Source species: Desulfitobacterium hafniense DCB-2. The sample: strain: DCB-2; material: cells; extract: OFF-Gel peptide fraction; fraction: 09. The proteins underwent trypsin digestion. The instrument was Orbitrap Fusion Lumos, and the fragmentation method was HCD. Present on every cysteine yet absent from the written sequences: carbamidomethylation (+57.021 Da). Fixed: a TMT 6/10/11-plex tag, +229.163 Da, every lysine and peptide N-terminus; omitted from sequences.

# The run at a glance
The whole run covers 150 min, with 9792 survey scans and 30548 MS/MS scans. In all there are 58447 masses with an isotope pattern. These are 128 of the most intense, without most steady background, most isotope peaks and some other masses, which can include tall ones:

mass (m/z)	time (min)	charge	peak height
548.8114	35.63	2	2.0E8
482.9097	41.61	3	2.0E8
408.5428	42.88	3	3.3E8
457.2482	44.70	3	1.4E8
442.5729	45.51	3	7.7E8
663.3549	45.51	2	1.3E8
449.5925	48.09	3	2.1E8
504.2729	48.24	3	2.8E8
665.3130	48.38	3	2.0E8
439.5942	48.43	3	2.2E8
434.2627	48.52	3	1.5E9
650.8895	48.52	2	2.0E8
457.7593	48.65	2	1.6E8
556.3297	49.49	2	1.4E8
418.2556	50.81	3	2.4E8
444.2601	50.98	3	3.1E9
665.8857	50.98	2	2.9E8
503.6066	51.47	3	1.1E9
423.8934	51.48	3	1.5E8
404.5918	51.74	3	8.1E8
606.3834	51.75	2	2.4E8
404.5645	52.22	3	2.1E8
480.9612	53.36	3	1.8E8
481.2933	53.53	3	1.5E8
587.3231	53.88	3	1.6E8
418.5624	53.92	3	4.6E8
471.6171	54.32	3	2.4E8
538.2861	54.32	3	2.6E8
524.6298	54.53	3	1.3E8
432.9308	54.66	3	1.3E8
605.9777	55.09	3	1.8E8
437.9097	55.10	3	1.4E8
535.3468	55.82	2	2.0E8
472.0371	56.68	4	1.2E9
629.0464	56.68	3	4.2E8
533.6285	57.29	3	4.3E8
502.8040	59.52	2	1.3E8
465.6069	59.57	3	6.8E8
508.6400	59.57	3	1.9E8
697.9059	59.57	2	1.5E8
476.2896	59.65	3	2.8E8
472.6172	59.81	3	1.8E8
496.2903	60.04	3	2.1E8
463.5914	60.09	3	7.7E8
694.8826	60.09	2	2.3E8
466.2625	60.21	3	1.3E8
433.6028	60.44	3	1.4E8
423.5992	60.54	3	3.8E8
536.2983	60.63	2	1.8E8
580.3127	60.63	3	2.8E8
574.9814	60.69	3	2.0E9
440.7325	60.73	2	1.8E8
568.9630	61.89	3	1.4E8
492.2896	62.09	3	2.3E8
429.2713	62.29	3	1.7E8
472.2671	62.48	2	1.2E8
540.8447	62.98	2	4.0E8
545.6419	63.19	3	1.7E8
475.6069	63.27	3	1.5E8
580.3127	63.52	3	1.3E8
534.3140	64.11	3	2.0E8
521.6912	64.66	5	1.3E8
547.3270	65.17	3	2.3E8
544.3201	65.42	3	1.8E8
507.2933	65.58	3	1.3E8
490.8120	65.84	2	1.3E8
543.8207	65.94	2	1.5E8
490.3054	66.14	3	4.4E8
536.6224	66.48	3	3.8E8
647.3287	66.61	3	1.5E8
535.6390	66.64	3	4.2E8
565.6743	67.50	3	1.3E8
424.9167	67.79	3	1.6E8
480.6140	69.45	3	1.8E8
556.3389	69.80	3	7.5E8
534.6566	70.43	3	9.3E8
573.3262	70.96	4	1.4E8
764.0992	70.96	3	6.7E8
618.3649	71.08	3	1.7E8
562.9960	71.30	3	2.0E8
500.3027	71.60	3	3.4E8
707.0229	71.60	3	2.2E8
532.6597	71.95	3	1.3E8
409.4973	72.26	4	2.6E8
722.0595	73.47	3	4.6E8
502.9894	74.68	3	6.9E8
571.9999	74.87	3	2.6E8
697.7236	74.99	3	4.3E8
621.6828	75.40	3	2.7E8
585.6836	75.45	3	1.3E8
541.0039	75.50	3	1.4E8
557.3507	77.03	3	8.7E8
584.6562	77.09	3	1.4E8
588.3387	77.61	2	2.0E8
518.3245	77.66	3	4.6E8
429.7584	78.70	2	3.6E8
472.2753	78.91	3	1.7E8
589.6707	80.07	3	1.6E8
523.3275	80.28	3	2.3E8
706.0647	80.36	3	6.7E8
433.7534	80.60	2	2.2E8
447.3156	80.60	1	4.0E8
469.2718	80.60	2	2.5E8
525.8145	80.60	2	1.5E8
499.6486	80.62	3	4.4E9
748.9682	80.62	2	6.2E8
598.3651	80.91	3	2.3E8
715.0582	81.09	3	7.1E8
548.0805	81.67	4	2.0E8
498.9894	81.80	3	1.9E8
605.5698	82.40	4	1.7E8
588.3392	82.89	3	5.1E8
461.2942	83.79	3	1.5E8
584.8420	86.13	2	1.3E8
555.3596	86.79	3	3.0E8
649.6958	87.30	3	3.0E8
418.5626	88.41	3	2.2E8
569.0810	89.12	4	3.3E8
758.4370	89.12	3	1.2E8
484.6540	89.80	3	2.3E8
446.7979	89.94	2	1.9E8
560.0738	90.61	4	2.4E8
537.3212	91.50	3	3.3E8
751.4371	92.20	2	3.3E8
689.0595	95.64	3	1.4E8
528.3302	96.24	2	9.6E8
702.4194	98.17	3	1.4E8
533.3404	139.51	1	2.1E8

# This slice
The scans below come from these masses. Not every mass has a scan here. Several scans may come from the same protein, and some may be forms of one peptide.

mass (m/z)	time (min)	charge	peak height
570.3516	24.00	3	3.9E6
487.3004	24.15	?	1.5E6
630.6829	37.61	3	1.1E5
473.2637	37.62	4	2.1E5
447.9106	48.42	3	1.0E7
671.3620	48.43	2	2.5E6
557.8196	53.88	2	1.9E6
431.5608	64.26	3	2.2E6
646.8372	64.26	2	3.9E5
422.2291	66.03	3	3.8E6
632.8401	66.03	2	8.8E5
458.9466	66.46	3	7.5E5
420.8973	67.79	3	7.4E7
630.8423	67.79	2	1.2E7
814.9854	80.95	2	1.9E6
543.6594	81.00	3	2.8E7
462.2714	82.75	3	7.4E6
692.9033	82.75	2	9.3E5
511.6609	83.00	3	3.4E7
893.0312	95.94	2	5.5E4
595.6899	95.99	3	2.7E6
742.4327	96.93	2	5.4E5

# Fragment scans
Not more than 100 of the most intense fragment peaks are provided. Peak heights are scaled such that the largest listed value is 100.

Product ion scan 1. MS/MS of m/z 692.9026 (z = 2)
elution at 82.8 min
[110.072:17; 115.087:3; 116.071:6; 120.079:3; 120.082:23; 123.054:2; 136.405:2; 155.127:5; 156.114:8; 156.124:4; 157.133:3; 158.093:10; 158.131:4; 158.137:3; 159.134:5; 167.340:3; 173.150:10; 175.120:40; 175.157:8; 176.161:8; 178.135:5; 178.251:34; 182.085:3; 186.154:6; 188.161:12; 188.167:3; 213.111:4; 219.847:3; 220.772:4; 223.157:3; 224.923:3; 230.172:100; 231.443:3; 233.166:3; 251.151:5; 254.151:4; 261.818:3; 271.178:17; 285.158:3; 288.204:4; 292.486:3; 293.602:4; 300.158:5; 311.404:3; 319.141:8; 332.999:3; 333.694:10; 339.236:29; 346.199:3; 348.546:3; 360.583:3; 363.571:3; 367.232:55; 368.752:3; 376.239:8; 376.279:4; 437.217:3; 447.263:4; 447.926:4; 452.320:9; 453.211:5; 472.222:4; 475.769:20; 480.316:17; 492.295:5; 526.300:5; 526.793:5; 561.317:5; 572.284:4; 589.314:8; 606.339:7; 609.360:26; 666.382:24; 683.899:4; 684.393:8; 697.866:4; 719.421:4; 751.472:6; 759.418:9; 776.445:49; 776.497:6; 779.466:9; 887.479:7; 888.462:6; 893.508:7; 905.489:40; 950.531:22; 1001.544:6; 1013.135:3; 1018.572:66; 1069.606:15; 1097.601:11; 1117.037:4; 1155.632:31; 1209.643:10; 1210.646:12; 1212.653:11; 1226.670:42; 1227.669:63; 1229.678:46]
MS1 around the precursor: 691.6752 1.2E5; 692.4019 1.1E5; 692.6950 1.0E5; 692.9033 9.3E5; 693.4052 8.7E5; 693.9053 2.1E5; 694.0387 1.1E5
Best hit: HIEGINGFLR
Confidence in the match: 0.99
Annotation: imm. H at 110.072, imm. F at 120.082, y1-17 at 158.093, y1 at 175.120, cleaved tag at 230.172, y2-17 at 271.178, int. GIN at 285.158, y2 at 288.204, int. IEG at 300.158, int. NGF at 319.141, a1 at 339.236, b1 at 367.232, a2 at 452.320, b7^2 at 475.769, b2 at 480.316, y4 at 492.295, y5-17 at 589.314, y5 at 606.339, b3 at 609.360, b4 at 666.382, precursor-18^2 at 683.899, precursor-17^2 at 684.393, y6 at 719.421, a5 at 751.472, y7-17 at 759.418, y7 at 776.445, b5 at 779.466, y8-18 at 887.479, y8-17 at 888.462, b6 at 893.508, y8 at 905.489, b7 at 950.531, y9-17 at 1001.544, y9 at 1018.572, a8 at 1069.606, b8 at 1097.601

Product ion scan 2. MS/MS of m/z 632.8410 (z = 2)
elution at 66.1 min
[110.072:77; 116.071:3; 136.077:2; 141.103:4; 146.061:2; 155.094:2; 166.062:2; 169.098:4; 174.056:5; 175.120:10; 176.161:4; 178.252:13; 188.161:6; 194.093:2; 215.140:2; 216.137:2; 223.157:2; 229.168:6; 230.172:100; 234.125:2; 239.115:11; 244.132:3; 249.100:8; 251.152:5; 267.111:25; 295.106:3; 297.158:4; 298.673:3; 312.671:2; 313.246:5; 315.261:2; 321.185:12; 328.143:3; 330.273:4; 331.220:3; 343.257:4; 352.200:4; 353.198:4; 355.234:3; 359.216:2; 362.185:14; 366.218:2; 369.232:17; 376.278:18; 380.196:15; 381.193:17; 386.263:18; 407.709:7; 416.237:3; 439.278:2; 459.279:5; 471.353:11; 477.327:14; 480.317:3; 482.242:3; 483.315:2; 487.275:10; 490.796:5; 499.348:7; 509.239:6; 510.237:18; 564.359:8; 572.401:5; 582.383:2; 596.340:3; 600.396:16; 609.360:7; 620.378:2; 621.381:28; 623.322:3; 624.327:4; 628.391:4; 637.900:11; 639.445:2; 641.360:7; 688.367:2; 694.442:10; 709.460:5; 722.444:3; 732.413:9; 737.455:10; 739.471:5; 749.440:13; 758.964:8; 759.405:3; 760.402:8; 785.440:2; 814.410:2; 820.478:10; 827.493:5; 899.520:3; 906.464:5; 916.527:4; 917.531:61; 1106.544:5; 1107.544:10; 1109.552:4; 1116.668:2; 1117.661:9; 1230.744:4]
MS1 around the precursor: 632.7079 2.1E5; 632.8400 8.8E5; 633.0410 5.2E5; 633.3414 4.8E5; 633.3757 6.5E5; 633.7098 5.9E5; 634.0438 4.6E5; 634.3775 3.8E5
Best hit: EGAHW(kyn)YLR
Confidence in the match: 0.45
Annotation: imm. H at 110.072, imm. Y at 136.077, y1 at 175.120, cleaved tag at 230.172, b4^2 at 312.671, a1 at 331.220, b1 at 359.216, y5-17^2 at 381.193, b5^2 at 407.709, b2 at 416.237, a3 at 459.279, b3 at 487.275, b5 at 814.410, y7 at 906.464

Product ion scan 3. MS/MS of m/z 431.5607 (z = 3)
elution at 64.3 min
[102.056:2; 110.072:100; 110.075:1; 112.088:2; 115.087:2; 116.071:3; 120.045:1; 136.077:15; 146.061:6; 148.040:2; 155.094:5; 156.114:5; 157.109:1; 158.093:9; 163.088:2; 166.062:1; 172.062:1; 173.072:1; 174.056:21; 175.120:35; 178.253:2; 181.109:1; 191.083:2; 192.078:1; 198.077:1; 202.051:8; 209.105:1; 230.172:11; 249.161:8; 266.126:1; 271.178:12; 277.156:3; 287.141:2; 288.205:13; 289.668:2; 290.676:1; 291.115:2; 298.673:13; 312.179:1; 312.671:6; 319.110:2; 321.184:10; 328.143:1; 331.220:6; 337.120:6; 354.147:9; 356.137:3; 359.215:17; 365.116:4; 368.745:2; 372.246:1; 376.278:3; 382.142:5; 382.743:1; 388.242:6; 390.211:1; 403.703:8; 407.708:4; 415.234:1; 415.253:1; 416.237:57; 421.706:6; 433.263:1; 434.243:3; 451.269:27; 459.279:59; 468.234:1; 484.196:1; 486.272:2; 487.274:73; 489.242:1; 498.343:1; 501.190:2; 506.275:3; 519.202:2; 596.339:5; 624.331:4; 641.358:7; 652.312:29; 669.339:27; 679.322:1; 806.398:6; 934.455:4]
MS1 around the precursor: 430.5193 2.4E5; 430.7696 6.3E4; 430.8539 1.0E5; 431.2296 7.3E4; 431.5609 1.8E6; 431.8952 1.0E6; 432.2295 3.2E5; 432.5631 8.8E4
Best hit: EGAHW(diox)YLR
Confidence in the match: 0.90
Annotation: imm. E at 102.056, imm. H at 110.072, imm. R-17 at 112.088, imm. Y at 136.077, y1-18 at 157.109, y1-17 at 158.093, y1 at 175.120, int. AH-28 at 181.109, int. AH at 209.105, cleaved tag at 230.172, int. YL-28 at 249.161, int. GAH at 266.126, y2-17 at 271.178, int. YL at 277.156, y2 at 288.205, b4^2 at 312.671, int. HW(diox)-28 at 328.143, a1 at 331.220, int. W(diox)Y-28 at 354.147, int. HW(diox) at 356.137, b1 at 359.215, int. W(diox)Y at 382.142, a2 at 388.242, y5^2 at 403.703, b2 at 416.237, b5^2 at 421.706, y3-17 at 434.243, y3 at 451.269, a3 at 459.279, int. GAHW(diox) at 484.196, b3 at 487.274, int. HW(diox)Y at 519.202, a4 at 596.339, b4 at 624.331, y4-17 at 652.312, y4 at 669.339, y5 at 806.398, y7 at 934.455

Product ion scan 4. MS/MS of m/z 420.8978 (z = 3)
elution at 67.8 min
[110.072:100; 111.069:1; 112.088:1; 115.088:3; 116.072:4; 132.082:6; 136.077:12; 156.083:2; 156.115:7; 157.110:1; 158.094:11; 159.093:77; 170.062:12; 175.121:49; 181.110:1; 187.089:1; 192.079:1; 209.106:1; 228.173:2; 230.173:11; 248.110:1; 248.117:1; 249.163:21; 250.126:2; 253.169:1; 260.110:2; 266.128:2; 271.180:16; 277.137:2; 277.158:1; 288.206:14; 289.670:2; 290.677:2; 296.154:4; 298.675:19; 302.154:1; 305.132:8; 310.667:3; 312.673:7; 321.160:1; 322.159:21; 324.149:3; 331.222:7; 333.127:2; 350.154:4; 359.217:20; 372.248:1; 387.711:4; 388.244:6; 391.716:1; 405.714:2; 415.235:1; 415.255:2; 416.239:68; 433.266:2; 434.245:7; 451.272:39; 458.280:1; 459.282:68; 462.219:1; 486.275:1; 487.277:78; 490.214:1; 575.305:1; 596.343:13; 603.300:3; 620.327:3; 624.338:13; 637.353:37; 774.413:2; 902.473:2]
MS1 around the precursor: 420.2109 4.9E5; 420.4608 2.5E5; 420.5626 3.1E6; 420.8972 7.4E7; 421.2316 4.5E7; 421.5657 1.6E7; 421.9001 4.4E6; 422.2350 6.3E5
Against scan 3, this peptide measures about 31.99 Da lighter. Recurring here: that scan's b1, b2, b3, b4, b4^2, y1, y2 and y3. Shifted by that mass, divided by the ion's charge: scan 3's b5^2 to 405.714, y4 to 637.353, y5 to 774.413, y5^2 to 387.711, y7 to 902.473.
Best hit: EGAHWYLR
Confidence in the match: 0.99
Annotation: imm. H at 110.072, imm. R-17 at 112.088, imm. Y at 136.077, y1-18 at 157.110, y1-17 at 158.094, imm. W at 159.093, y1 at 175.121, int. AH-28 at 181.110, int. AH at 209.106, cleaved tag at 230.173, int. YL-28 at 249.163, int. GAH at 266.128, y2-17 at 271.180, int. YL at 277.158, y2 at 288.206, int. HW-28 at 296.154, y4-17^2 at 310.667, b4^2 at 312.673, int. WY-28 at 322.159, int. HW at 324.149, a1 at 331.222, int. WY at 350.154, b1 at 359.217, y5^2 at 387.711, a2 at 388.244, b5^2 at 405.714, b2 at 416.239, y3-17 at 434.245, y3 at 451.272, a3 at 459.282, b3 at 487.277, a4 at 596.343, y4-17 at 620.327, b4 at 624.338, y4 at 637.353, y5 at 774.413, y7 at 902.473

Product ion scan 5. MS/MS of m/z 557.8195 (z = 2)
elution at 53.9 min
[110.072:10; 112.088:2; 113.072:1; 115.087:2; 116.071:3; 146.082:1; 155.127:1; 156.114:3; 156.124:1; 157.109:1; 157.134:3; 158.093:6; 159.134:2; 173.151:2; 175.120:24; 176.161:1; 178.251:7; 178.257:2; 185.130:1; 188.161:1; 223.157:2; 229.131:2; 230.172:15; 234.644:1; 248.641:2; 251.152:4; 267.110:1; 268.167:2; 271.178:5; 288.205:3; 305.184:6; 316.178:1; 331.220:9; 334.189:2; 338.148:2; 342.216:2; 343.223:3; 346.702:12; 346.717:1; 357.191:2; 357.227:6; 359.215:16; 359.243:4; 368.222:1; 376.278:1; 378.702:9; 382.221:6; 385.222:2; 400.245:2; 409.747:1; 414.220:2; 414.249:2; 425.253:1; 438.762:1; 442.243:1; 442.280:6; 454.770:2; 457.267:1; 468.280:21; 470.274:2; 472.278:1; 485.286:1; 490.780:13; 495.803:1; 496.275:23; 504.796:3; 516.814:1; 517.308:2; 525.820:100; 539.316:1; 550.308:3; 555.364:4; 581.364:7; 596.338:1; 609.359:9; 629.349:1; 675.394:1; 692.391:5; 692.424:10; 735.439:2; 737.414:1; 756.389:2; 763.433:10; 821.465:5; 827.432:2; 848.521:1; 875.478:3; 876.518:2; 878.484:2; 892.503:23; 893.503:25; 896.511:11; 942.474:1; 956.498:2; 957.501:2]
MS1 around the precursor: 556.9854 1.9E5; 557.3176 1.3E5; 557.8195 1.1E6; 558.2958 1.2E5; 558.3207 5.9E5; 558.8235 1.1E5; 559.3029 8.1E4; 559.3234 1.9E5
Best hit: EHLM(ox)ALR
Confidence in the match: 0.99
Annotation: imm. H at 110.072, imm. R-17 at 112.088, y1-18 at 157.109, y1-17 at 158.093, y1 at 175.120, cleaved tag at 230.172, y2-17 at 271.178, y2 at 288.205, a1 at 331.220, y3-17 at 342.216, b1 at 359.215, y3 at 359.243, b4^2 at 378.702, b5^2 at 414.220, y4-64 at 442.280, a2 at 468.280, b2 at 496.275, precursor-64^2 at 525.820, y5-64 at 555.364, a3 at 581.364, b3 at 609.359, y6-64 at 692.424, b4 at 756.389, b5-64 at 763.433, b5 at 827.432, b6-64 at 876.518

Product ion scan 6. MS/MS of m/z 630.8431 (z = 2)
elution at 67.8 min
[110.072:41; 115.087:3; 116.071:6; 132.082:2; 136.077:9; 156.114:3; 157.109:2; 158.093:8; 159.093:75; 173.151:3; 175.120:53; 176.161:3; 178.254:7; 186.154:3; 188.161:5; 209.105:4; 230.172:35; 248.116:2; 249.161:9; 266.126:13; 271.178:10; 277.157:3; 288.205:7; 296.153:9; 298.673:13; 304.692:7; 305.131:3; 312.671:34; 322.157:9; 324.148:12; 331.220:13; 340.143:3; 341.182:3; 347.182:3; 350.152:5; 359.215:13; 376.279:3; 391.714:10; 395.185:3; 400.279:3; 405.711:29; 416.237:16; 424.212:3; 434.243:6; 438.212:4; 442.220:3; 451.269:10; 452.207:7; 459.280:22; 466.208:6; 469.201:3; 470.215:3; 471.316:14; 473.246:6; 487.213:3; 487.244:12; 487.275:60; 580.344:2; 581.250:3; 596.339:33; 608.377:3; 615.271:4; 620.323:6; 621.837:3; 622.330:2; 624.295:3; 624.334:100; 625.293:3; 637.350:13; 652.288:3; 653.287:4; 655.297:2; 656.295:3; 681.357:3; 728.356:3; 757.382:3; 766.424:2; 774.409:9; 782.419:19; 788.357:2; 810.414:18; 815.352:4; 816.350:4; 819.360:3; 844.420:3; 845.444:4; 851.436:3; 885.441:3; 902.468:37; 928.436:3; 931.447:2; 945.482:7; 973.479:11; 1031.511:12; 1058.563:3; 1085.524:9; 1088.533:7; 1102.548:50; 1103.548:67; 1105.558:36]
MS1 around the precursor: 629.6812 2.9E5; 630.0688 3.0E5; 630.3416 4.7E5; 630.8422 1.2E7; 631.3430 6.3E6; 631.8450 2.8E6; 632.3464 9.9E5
The same neutral mass as scan 4, in a different charge state and at about the same time. The peaks in common include scan 4's b4^2, b5^2, y1, y2, y3, y4, y5 and y7.
Best hit: EGAHWYLR
Confidence in the match: 0.99
Annotation: imm. H at 110.072, imm. Y at 136.077, y1-18 at 157.109, y1-17 at 158.093, imm. W at 159.093, y1 at 175.120, int. AH at 209.105, cleaved tag at 230.172, int. YL-28 at 249.161, int. GAH at 266.126, y2-17 at 271.178, int. YL at 277.157, y2 at 288.205, int. HW-28 at 296.153, b4^2 at 312.671, int. WY-28 at 322.157, int. HW at 324.148, a1 at 331.220, int. WY at 350.152, b1 at 359.215, int. AHW at 395.185, b5^2 at 405.711, b2 at 416.237, y3-17 at 434.243, y3 at 451.269, int. GAHW at 452.207, a3 at 459.280, int. HWY at 487.213, b6^2 at 487.244, b3 at 487.275, a4 at 596.339, y4-17 at 620.323, precursor-18^2 at 621.837, precursor-17^2 at 622.330, b4 at 624.334, y4 at 637.350, y5-17 at 757.382, y5 at 774.409, a5 at 782.419, b5 at 810.414, y6 at 845.444, y7-17 at 885.441, y7 at 902.468, a6 at 945.482, b6 at 973.479

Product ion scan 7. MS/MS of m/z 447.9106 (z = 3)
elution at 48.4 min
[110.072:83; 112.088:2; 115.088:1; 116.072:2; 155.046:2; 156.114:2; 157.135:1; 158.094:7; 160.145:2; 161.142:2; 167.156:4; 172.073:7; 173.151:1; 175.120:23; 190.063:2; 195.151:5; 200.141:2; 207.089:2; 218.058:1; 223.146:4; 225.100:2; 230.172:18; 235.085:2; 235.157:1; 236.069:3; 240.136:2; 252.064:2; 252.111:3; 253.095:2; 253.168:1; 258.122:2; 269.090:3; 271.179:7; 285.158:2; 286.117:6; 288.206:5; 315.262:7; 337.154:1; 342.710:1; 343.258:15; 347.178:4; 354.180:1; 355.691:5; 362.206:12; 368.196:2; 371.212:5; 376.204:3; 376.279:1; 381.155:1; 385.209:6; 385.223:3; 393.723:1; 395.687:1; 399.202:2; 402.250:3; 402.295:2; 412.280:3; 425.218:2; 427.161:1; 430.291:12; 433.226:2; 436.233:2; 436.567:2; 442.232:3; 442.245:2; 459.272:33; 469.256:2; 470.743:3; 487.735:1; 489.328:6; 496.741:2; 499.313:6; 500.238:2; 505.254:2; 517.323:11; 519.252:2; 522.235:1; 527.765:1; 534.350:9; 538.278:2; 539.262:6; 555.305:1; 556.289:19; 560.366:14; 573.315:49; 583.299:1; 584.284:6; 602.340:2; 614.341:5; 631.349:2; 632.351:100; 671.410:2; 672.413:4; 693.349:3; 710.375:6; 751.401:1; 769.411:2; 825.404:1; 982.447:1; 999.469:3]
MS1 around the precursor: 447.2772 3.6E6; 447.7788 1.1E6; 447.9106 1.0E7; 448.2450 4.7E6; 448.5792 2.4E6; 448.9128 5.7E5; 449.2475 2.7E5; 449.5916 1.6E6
Best hit: LSSDHNGNLR
Confidence in the match: 0.99
Annotation: imm. H at 110.072, imm. R-17 at 112.088, y1-17 at 158.094, int. NG at 172.073, y1 at 175.120, int. DH-28 at 225.100, cleaved tag at 230.172, int. HN at 252.111, int. DH at 253.095, y2-17 at 271.179, int. GNL at 285.158, int. NGN at 286.117, y2 at 288.206, a1 at 315.262, b1 at 343.258, y6-17^2 at 347.178, y6^2 at 355.691, b5-18^2 at 376.204, b5^2 at 385.209, y3-17 at 385.223, int. NGNL at 399.202, y3 at 402.250, a2 at 402.295, b2-18 at 412.280, int. SSDH at 427.161, b2 at 430.291, b6-18^2 at 433.226, b6^2 at 442.232, y4-17 at 442.245, y4 at 459.272, b7^2 at 470.743, a3 at 489.328, b3-18 at 499.313, y9^2 at 500.238, b3 at 517.323, b8-17^2 at 519.252, b8^2 at 527.765, y5-17 at 556.289, y5 at 573.315, b4-18 at 614.341, b4 at 632.351, y6-17 at 693.349, y6 at 710.375, b5-18 at 751.401, b5 at 769.411, y7 at 825.404, y9-17 at 982.447, y9 at 999.469

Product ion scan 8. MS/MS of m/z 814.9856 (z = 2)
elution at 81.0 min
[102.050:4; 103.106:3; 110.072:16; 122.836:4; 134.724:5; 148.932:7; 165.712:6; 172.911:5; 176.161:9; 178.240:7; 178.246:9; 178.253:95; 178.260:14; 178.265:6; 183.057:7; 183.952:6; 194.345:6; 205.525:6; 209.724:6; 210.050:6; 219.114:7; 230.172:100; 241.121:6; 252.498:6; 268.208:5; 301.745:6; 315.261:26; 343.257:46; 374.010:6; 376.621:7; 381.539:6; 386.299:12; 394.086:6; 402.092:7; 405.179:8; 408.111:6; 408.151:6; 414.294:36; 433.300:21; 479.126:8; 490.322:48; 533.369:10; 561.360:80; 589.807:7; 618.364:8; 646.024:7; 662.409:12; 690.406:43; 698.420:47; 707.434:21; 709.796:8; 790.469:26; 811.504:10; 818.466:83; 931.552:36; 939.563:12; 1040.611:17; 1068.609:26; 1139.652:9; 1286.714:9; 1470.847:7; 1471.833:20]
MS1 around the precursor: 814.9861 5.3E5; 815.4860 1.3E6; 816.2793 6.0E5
Best hit: LAFEQLHAGGK
Confidence in the match: 0.99
Annotation: imm. H at 110.072, int. AF at 219.114, cleaved tag at 230.172, a1 at 315.261, b1 at 343.257, a2 at 386.299, int. FEQ at 405.179, b2 at 414.294, y2 at 433.300, y3 at 490.322, a3 at 533.369, b3 at 561.360, a4 at 662.409, b4 at 690.406, y5 at 698.420, a5 at 790.469, y6 at 811.504, b5 at 818.466, b6 at 931.552, y7 at 939.563, a7 at 1040.611, b7 at 1068.609, b8 at 1139.652, y10 at 1286.714

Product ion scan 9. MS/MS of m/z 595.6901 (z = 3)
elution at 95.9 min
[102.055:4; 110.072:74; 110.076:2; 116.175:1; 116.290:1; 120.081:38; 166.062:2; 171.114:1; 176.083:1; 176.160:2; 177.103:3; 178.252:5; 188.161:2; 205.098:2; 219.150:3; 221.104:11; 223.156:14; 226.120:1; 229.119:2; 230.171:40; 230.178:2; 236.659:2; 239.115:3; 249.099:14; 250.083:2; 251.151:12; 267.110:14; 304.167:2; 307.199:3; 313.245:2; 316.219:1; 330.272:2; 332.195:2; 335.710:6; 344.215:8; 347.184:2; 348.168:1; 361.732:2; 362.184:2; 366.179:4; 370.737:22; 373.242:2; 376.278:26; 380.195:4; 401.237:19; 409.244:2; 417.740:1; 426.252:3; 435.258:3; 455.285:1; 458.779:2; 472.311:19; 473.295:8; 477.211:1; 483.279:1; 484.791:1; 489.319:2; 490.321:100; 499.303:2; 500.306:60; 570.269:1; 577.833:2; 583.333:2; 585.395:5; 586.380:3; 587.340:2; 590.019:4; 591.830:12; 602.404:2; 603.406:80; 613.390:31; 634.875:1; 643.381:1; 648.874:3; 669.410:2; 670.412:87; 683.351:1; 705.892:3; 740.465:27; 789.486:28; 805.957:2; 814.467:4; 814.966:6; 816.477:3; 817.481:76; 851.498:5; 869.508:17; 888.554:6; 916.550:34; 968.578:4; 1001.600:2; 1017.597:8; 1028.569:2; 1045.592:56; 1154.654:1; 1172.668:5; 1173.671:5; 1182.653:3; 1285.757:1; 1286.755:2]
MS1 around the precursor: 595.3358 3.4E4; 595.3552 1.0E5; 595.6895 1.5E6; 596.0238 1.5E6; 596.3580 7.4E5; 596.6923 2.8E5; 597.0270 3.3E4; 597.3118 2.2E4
Best hit: NGVIGFVEHLNK
Confidence in the match: 0.99
Annotation: imm. E at 102.055, imm. H at 110.072, imm. F at 120.081, int. IG at 171.114, int. GF-28 at 177.103, int. GF at 205.098, int. HL-28 at 223.156, int. VE at 229.119, cleaved tag at 230.171, int. EH-28 at 239.115, int. EH-18 at 249.099, int. HL at 251.151, int. EH at 267.110, int. GFV at 304.167, a1 at 316.219, b1 at 344.215, int. VEH-18 at 348.168, int. EHL-18 at 362.184, int. VEH at 366.179, y4^2 at 370.737, a2 at 373.242, y1 at 376.278, int. EHL at 380.195, b2 at 401.237, y5-18^2 at 426.252, y5^2 at 435.258, a3 at 472.311, y2-17 at 473.295, b3-17 at 483.279, y6^2 at 484.791, y2 at 490.321, b3 at 500.306, y8-18^2 at 577.833, y3-18 at 585.395, y3-17 at 586.380, precursor-17^3 at 590.019, b9^2 at 591.830, y3 at 603.406, b4 at 613.390, y9^2 at 643.381, b5 at 670.412, y4 at 740.465, a6 at 789.486, b6 at 817.481, y5-18 at 851.498, y5 at 869.508, a7 at 888.554, b7 at 916.550, y6 at 968.578, a8 at 1017.597, b8-17 at 1028.569, b8 at 1045.592, y8-18 at 1154.654, y8 at 1172.668, y8 isotope at 1173.671, b9 at 1182.653, y9 at 1285.757

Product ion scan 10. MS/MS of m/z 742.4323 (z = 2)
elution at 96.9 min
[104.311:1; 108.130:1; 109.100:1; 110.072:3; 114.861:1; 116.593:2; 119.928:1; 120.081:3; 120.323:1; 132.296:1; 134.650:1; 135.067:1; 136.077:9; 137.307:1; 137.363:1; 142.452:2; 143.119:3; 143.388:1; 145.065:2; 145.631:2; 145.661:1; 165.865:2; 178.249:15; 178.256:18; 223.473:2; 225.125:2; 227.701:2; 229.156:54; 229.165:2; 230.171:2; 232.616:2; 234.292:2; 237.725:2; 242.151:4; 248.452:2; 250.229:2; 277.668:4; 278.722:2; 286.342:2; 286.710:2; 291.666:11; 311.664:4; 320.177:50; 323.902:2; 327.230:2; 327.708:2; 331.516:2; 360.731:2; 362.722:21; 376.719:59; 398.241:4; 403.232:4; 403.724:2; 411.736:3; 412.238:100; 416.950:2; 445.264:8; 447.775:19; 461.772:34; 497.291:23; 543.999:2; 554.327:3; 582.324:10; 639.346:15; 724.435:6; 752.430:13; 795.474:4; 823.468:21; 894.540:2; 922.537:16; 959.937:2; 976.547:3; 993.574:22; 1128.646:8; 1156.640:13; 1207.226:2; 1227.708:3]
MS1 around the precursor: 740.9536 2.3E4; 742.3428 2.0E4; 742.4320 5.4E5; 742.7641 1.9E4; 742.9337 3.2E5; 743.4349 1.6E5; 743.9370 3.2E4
Best hit: TNHGLAVAYVPL
Confidence in the match: 0.99
Annotation: imm. H at 110.072, imm. Y at 136.077, y2 at 229.156, cleaved tag at 230.171, int. GLA at 242.151, b6-18^2 at 403.232, b6-17^2 at 403.724, b6^2 at 412.238, b2 at 445.264, b7^2 at 461.772, b8^2 at 497.291, a3 at 554.327, b3 at 582.324, b4 at 639.346, a5 at 724.435, b5 at 752.430, a6 at 795.474, b6 at 823.468, a7 at 894.540, b7 at 922.537, b8-17 at 976.547, b8 at 993.574, a9 at 1128.646, b9 at 1156.640

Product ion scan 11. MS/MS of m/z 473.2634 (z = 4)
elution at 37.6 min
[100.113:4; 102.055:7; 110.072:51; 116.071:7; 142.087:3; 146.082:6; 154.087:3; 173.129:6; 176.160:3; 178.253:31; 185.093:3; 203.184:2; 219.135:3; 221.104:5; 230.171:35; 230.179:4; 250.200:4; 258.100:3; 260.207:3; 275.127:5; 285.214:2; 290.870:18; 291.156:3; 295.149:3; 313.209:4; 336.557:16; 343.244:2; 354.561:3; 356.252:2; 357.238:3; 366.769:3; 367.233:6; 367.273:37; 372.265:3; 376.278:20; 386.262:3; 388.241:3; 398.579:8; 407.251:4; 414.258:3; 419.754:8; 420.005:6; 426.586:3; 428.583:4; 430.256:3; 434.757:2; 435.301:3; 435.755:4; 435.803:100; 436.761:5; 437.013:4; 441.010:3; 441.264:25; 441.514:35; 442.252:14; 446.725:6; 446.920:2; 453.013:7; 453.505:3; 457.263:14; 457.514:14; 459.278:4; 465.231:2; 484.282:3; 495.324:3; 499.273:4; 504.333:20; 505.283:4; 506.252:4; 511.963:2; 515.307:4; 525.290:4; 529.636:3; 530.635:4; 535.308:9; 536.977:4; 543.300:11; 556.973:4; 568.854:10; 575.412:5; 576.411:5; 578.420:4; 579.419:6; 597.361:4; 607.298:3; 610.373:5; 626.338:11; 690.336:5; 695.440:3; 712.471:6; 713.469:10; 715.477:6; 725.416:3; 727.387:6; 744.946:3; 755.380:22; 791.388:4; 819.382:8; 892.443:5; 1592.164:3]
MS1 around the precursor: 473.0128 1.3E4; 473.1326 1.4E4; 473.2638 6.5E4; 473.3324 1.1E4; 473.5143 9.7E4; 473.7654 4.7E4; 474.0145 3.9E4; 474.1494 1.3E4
Best hit: M(ox)ETM(ox)EHHKK
Confidence in the match: 0.99
Annotation: imm. E at 102.055, imm. H at 110.072, cleaved tag at 230.171, y3^3 at 290.870, y4^3 at 336.557, y2^2 at 367.273, y1 at 376.278, y6^3 at 428.583, y3^2 at 435.803, b2-64 at 442.252, precursor-64^4 at 457.263, precursor-64^4 isotope at 457.514, y4^2 at 504.333, y8^3 at 505.283, b2 at 506.252, b3-64 at 543.300, y5^2 at 568.854, b3 at 607.298, b4-64 at 690.336, b5-64 at 819.382

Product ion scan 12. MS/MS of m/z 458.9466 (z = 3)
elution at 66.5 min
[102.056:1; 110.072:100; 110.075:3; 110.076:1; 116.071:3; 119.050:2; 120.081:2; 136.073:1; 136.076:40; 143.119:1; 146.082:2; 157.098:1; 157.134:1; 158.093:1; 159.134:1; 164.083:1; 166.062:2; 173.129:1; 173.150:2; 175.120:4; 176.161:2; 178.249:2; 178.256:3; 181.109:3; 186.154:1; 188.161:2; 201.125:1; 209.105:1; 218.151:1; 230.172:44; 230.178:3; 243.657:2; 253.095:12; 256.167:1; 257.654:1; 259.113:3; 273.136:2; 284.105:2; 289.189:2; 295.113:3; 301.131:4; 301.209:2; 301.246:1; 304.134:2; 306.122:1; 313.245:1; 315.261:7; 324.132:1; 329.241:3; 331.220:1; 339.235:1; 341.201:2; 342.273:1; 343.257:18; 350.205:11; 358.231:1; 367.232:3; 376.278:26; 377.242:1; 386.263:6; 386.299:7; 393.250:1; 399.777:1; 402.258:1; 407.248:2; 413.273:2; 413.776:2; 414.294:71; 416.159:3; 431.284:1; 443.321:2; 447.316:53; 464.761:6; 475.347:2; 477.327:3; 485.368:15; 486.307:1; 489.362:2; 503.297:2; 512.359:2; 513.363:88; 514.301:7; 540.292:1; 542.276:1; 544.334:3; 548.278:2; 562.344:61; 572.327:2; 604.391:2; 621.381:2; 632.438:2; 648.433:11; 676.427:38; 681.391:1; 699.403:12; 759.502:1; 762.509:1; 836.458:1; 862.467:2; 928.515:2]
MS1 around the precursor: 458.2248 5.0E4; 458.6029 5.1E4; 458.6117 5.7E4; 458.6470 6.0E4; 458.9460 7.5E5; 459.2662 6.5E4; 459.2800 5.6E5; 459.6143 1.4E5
Best hit: LAVYHDAK
Confidence in the match: 0.99
Annotation: imm. H at 110.072, imm. Y at 136.076, cleaved tag at 230.172, int. HD at 253.095, int. YH-28 at 273.136, int. YH at 301.131, a1 at 315.261, int. HDA at 324.132, y4-18^2 at 341.201, b1 at 343.257, y4^2 at 350.205, y1 at 376.278, a2 at 386.299, b5^2 at 407.248, b2 at 414.294, int. YHD at 416.159, y2 at 447.316, b6^2 at 464.761, a3 at 485.368, b3 at 513.363, y3-18 at 544.334, y3 at 562.344, a4 at 648.433, b4 at 676.427, y4-18 at 681.391, y4 at 699.403, y5 at 862.467, b6 at 928.515

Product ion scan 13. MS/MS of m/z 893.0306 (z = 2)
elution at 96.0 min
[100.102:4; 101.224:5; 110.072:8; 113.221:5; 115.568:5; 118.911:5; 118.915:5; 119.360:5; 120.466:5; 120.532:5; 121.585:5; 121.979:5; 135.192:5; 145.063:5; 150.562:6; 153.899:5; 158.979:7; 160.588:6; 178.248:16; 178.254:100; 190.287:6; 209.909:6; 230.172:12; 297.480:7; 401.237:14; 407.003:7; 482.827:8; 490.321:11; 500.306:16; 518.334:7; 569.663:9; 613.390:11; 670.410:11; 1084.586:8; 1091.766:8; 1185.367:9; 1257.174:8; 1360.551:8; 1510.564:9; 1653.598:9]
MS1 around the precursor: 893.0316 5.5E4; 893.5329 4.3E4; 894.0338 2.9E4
Same neutral mass as scan 9, at another charge and at about the same time. Shared peaks include that scan's b2, b3, b4, b5 and y2.
Best hit: NGVIGFVEHLNK
Confidence in the match: 0.90
Annotation: imm. H at 110.072, cleaved tag at 230.172, b2 at 401.237, y2 at 490.321, b3 at 500.306, b4 at 613.390, b5 at 670.410

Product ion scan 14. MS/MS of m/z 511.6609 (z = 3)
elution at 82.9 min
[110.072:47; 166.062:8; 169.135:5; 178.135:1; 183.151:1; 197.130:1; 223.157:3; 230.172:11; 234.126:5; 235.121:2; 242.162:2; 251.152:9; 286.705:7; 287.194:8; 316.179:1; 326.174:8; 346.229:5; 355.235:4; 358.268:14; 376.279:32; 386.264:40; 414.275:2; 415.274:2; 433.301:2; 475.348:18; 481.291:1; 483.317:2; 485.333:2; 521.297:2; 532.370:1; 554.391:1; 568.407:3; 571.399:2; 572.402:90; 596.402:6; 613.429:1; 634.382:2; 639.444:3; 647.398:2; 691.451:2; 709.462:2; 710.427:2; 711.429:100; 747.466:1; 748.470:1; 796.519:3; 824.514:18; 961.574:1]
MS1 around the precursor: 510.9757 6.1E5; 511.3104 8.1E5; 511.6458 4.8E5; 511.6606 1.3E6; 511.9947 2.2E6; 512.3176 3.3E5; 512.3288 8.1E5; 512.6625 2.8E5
Best hit: GVPIDIHPVK
Confidence in the match: 0.99
Annotation: imm. H at 110.072, int. VP-28 at 169.135, int. VP at 197.130, int. IH-28 at 223.157, cleaved tag at 230.172, int. HP at 235.121, int. IH at 251.152, y3^2 at 286.705, b1 at 287.194, int. PID at 326.174, y4^2 at 355.235, a2 at 358.268, y1 at 376.279, b2 at 386.264, y2 at 475.348, b7^2 at 481.291, b3 at 483.317, y3-18 at 554.391, a4 at 568.407, y3 at 572.402, b4 at 596.402, y4-18 at 691.451, y4 at 709.462, b5 at 711.429, a6 at 796.519, b6 at 824.514, b7 at 961.574

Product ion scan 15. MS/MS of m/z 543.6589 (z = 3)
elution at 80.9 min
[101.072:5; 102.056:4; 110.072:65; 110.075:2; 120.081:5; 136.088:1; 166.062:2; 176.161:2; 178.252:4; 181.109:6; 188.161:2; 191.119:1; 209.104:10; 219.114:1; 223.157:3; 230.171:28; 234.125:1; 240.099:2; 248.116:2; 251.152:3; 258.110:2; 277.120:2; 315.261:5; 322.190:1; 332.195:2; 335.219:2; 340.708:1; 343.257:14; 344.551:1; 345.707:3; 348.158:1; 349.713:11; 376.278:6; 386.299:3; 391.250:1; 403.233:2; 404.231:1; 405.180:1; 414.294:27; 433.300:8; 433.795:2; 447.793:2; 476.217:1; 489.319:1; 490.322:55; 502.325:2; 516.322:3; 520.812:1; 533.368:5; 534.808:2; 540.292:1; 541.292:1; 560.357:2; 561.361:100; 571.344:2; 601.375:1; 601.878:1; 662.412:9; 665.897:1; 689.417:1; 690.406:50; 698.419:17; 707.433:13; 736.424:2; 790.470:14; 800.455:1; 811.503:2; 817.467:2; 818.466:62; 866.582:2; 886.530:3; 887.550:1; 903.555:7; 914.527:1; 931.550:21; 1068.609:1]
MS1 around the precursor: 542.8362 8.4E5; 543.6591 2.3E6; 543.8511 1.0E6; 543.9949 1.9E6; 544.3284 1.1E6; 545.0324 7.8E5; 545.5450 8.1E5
Same neutral mass as scan 8, at another charge and at about the same time. The peaks in common include scan 8's b4, b5, b6, b7, y2, y3, y5 and y6.
Best hit: LAFEQLHAGGK
Confidence in the match: 0.99
Annotation: imm. Q at 101.072, imm. E at 102.056, imm. H at 110.072, imm. F at 120.081, int. HA-28 at 181.109, int. AF-28 at 191.119, int. HA at 209.104, int. AF at 219.114, int. LH-28 at 223.157, cleaved tag at 230.171, int. EQ-18 at 240.099, int. LH at 251.152, int. EQ at 258.110, int. FE at 277.120, a1 at 315.261, int. LHA at 322.190, b1 at 343.257, int. AFE at 348.158, y5^2 at 349.713, y1 at 376.278, a2 at 386.299, int. FEQ at 405.180, b2 at 414.294, y2 at 433.300, int. AFEQ at 476.217, y3 at 490.322, a3 at 533.368, b7^2 at 534.808, b3 at 561.361, a4 at 662.412, b4 at 690.406, y5 at 698.419, a5 at 790.470, b5-18 at 800.455, y6 at 811.503, b5 at 818.466, a6 at 903.555, b6-17 at 914.527, b6 at 931.550, b7 at 1068.609

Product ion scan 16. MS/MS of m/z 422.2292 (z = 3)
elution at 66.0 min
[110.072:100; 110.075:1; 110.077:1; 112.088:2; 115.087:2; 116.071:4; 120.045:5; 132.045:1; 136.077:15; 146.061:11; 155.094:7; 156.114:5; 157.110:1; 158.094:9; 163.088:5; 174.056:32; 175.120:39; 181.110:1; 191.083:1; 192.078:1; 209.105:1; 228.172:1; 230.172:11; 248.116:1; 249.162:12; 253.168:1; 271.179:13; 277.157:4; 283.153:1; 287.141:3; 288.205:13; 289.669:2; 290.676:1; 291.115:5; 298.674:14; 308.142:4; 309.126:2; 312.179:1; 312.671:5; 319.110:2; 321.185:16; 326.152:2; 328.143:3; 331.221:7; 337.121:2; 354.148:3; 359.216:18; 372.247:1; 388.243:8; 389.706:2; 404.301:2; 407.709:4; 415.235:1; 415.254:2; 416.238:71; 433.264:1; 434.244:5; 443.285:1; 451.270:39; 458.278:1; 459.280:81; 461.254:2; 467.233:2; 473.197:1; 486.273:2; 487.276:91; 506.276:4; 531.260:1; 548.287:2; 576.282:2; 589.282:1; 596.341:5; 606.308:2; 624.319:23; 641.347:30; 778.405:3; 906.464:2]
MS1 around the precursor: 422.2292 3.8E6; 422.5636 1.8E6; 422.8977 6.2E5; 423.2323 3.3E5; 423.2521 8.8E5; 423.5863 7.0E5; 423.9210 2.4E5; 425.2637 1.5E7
Relative to scan 6, the neutral mass is about 3.99 Da heavier. The peaks in common include scan 6's b1, b2, b3, b4^2, y1, y2 and y3. Moved by the same mass, divided by the ion's charge: scan 6's b5^2 to 407.709, y4 to 641.347, y5 to 778.405, y7 to 906.464.
Best hit: EGAHW(kyn)YLR
Confidence in the match: 0.90
Annotation: imm. H at 110.072, imm. R-17 at 112.088, imm. Y at 136.077, y1-18 at 157.110, y1-17 at 158.094, y1 at 175.120, int. AH-28 at 181.110, int. AH at 209.105, cleaved tag at 230.172, int. YL-28 at 249.162, y2-17 at 271.179, int. YL at 277.157, y2 at 288.205, b4^2 at 312.671, int. W(kyn)Y-28 at 326.152, int. HW(kyn) at 328.143, a1 at 331.221, int. W(kyn)Y at 354.148, b1 at 359.216, a2 at 388.243, y5^2 at 389.706, b5^2 at 407.709, b2 at 416.238, y3-17 at 434.244, y3 at 451.270, a3 at 459.280, int. W(kyn)YL at 467.233, b3 at 487.276, y4-17 at 624.319, y4 at 641.347, y5 at 778.405, y7 at 906.464

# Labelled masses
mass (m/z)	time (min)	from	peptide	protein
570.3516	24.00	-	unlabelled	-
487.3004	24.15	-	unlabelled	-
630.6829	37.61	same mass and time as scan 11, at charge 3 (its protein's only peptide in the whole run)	M(ox)ETM(ox)EHHKK	Abortive infection protein (B8G1K7) (rests on one peptide)
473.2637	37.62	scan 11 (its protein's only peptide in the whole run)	M(ox)ETM(ox)EHHKK	Abortive infection protein (B8G1K7) (rests on one peptide)
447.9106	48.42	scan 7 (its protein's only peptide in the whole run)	LSSDHNGNLR	L-fucose isomerase_2 domain protein (B8FVE5) (rests on one peptide)
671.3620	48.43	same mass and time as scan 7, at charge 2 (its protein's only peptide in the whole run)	LSSDHNGNLR	L-fucose isomerase_2 domain protein (B8FVE5) (rests on one peptide)
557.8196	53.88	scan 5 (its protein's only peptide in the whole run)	EHLM(ox)ALR	rnhB (rests on one peptide)
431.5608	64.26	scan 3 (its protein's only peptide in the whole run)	EGAHW(diox)YLR	rimP (rests on one peptide)
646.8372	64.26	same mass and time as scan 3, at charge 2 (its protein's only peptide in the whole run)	EGAHW(diox)YLR	rimP (rests on one peptide)
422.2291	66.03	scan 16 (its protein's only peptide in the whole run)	EGAHW(kyn)YLR	rimP (rests on one peptide)
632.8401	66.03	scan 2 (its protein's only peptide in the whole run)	EGAHW(kyn)YLR (only a guess)	rimP, if the peptide is right (rests on one peptide)
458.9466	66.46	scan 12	LAVYHDAK	Peptidase C14, ICE, catalytic subunit p20, active site (B8FTR3)
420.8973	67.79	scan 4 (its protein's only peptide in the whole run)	EGAHWYLR	rimP (rests on one peptide)
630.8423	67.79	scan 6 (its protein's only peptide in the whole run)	EGAHWYLR	rimP (rests on one peptide)
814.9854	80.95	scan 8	LAFEQLHAGGK	DNA topoisomerase (ATP-hydrolyzing) (B8FW90)
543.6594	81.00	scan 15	LAFEQLHAGGK	DNA topoisomerase (ATP-hydrolyzing) (B8FW90)
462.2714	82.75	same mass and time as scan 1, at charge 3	HIEGINGFLR	Peptidase C14, ICE, catalytic subunit p20, active site (B8FTR3)
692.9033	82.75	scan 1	HIEGINGFLR	Peptidase C14, ICE, catalytic subunit p20, active site (B8FTR3)
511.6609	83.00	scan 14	GVPIDIHPVK	DNA topoisomerase (ATP-hydrolyzing) (B8FW90)
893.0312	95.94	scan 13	NGVIGFVEHLNK	DNA topoisomerase (ATP-hydrolyzing) (B8FW90)
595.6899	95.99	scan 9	NGVIGFVEHLNK	DNA topoisomerase (ATP-hydrolyzing) (B8FW90)
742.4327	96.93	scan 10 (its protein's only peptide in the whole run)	TNHGLAVAYVPL	VanW family protein (B8FVP0) (rests on one peptide)

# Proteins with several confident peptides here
- Scans 1 and 12: 2 peptides of Peptidase C14, ICE, catalytic subunit p20, active site (Dhaf_4147, B8FTR3). These scans cover residues 374-381 and 403-412 of its 433 residues.
- Scans 8, 9, 13, 14 and 15: 3 peptides of DNA topoisomerase (ATP-hydrolyzing) (Dhaf_2676, B8FW90). These scans cover residues 78-87, 94-104 and 224-235 of its 638 residues.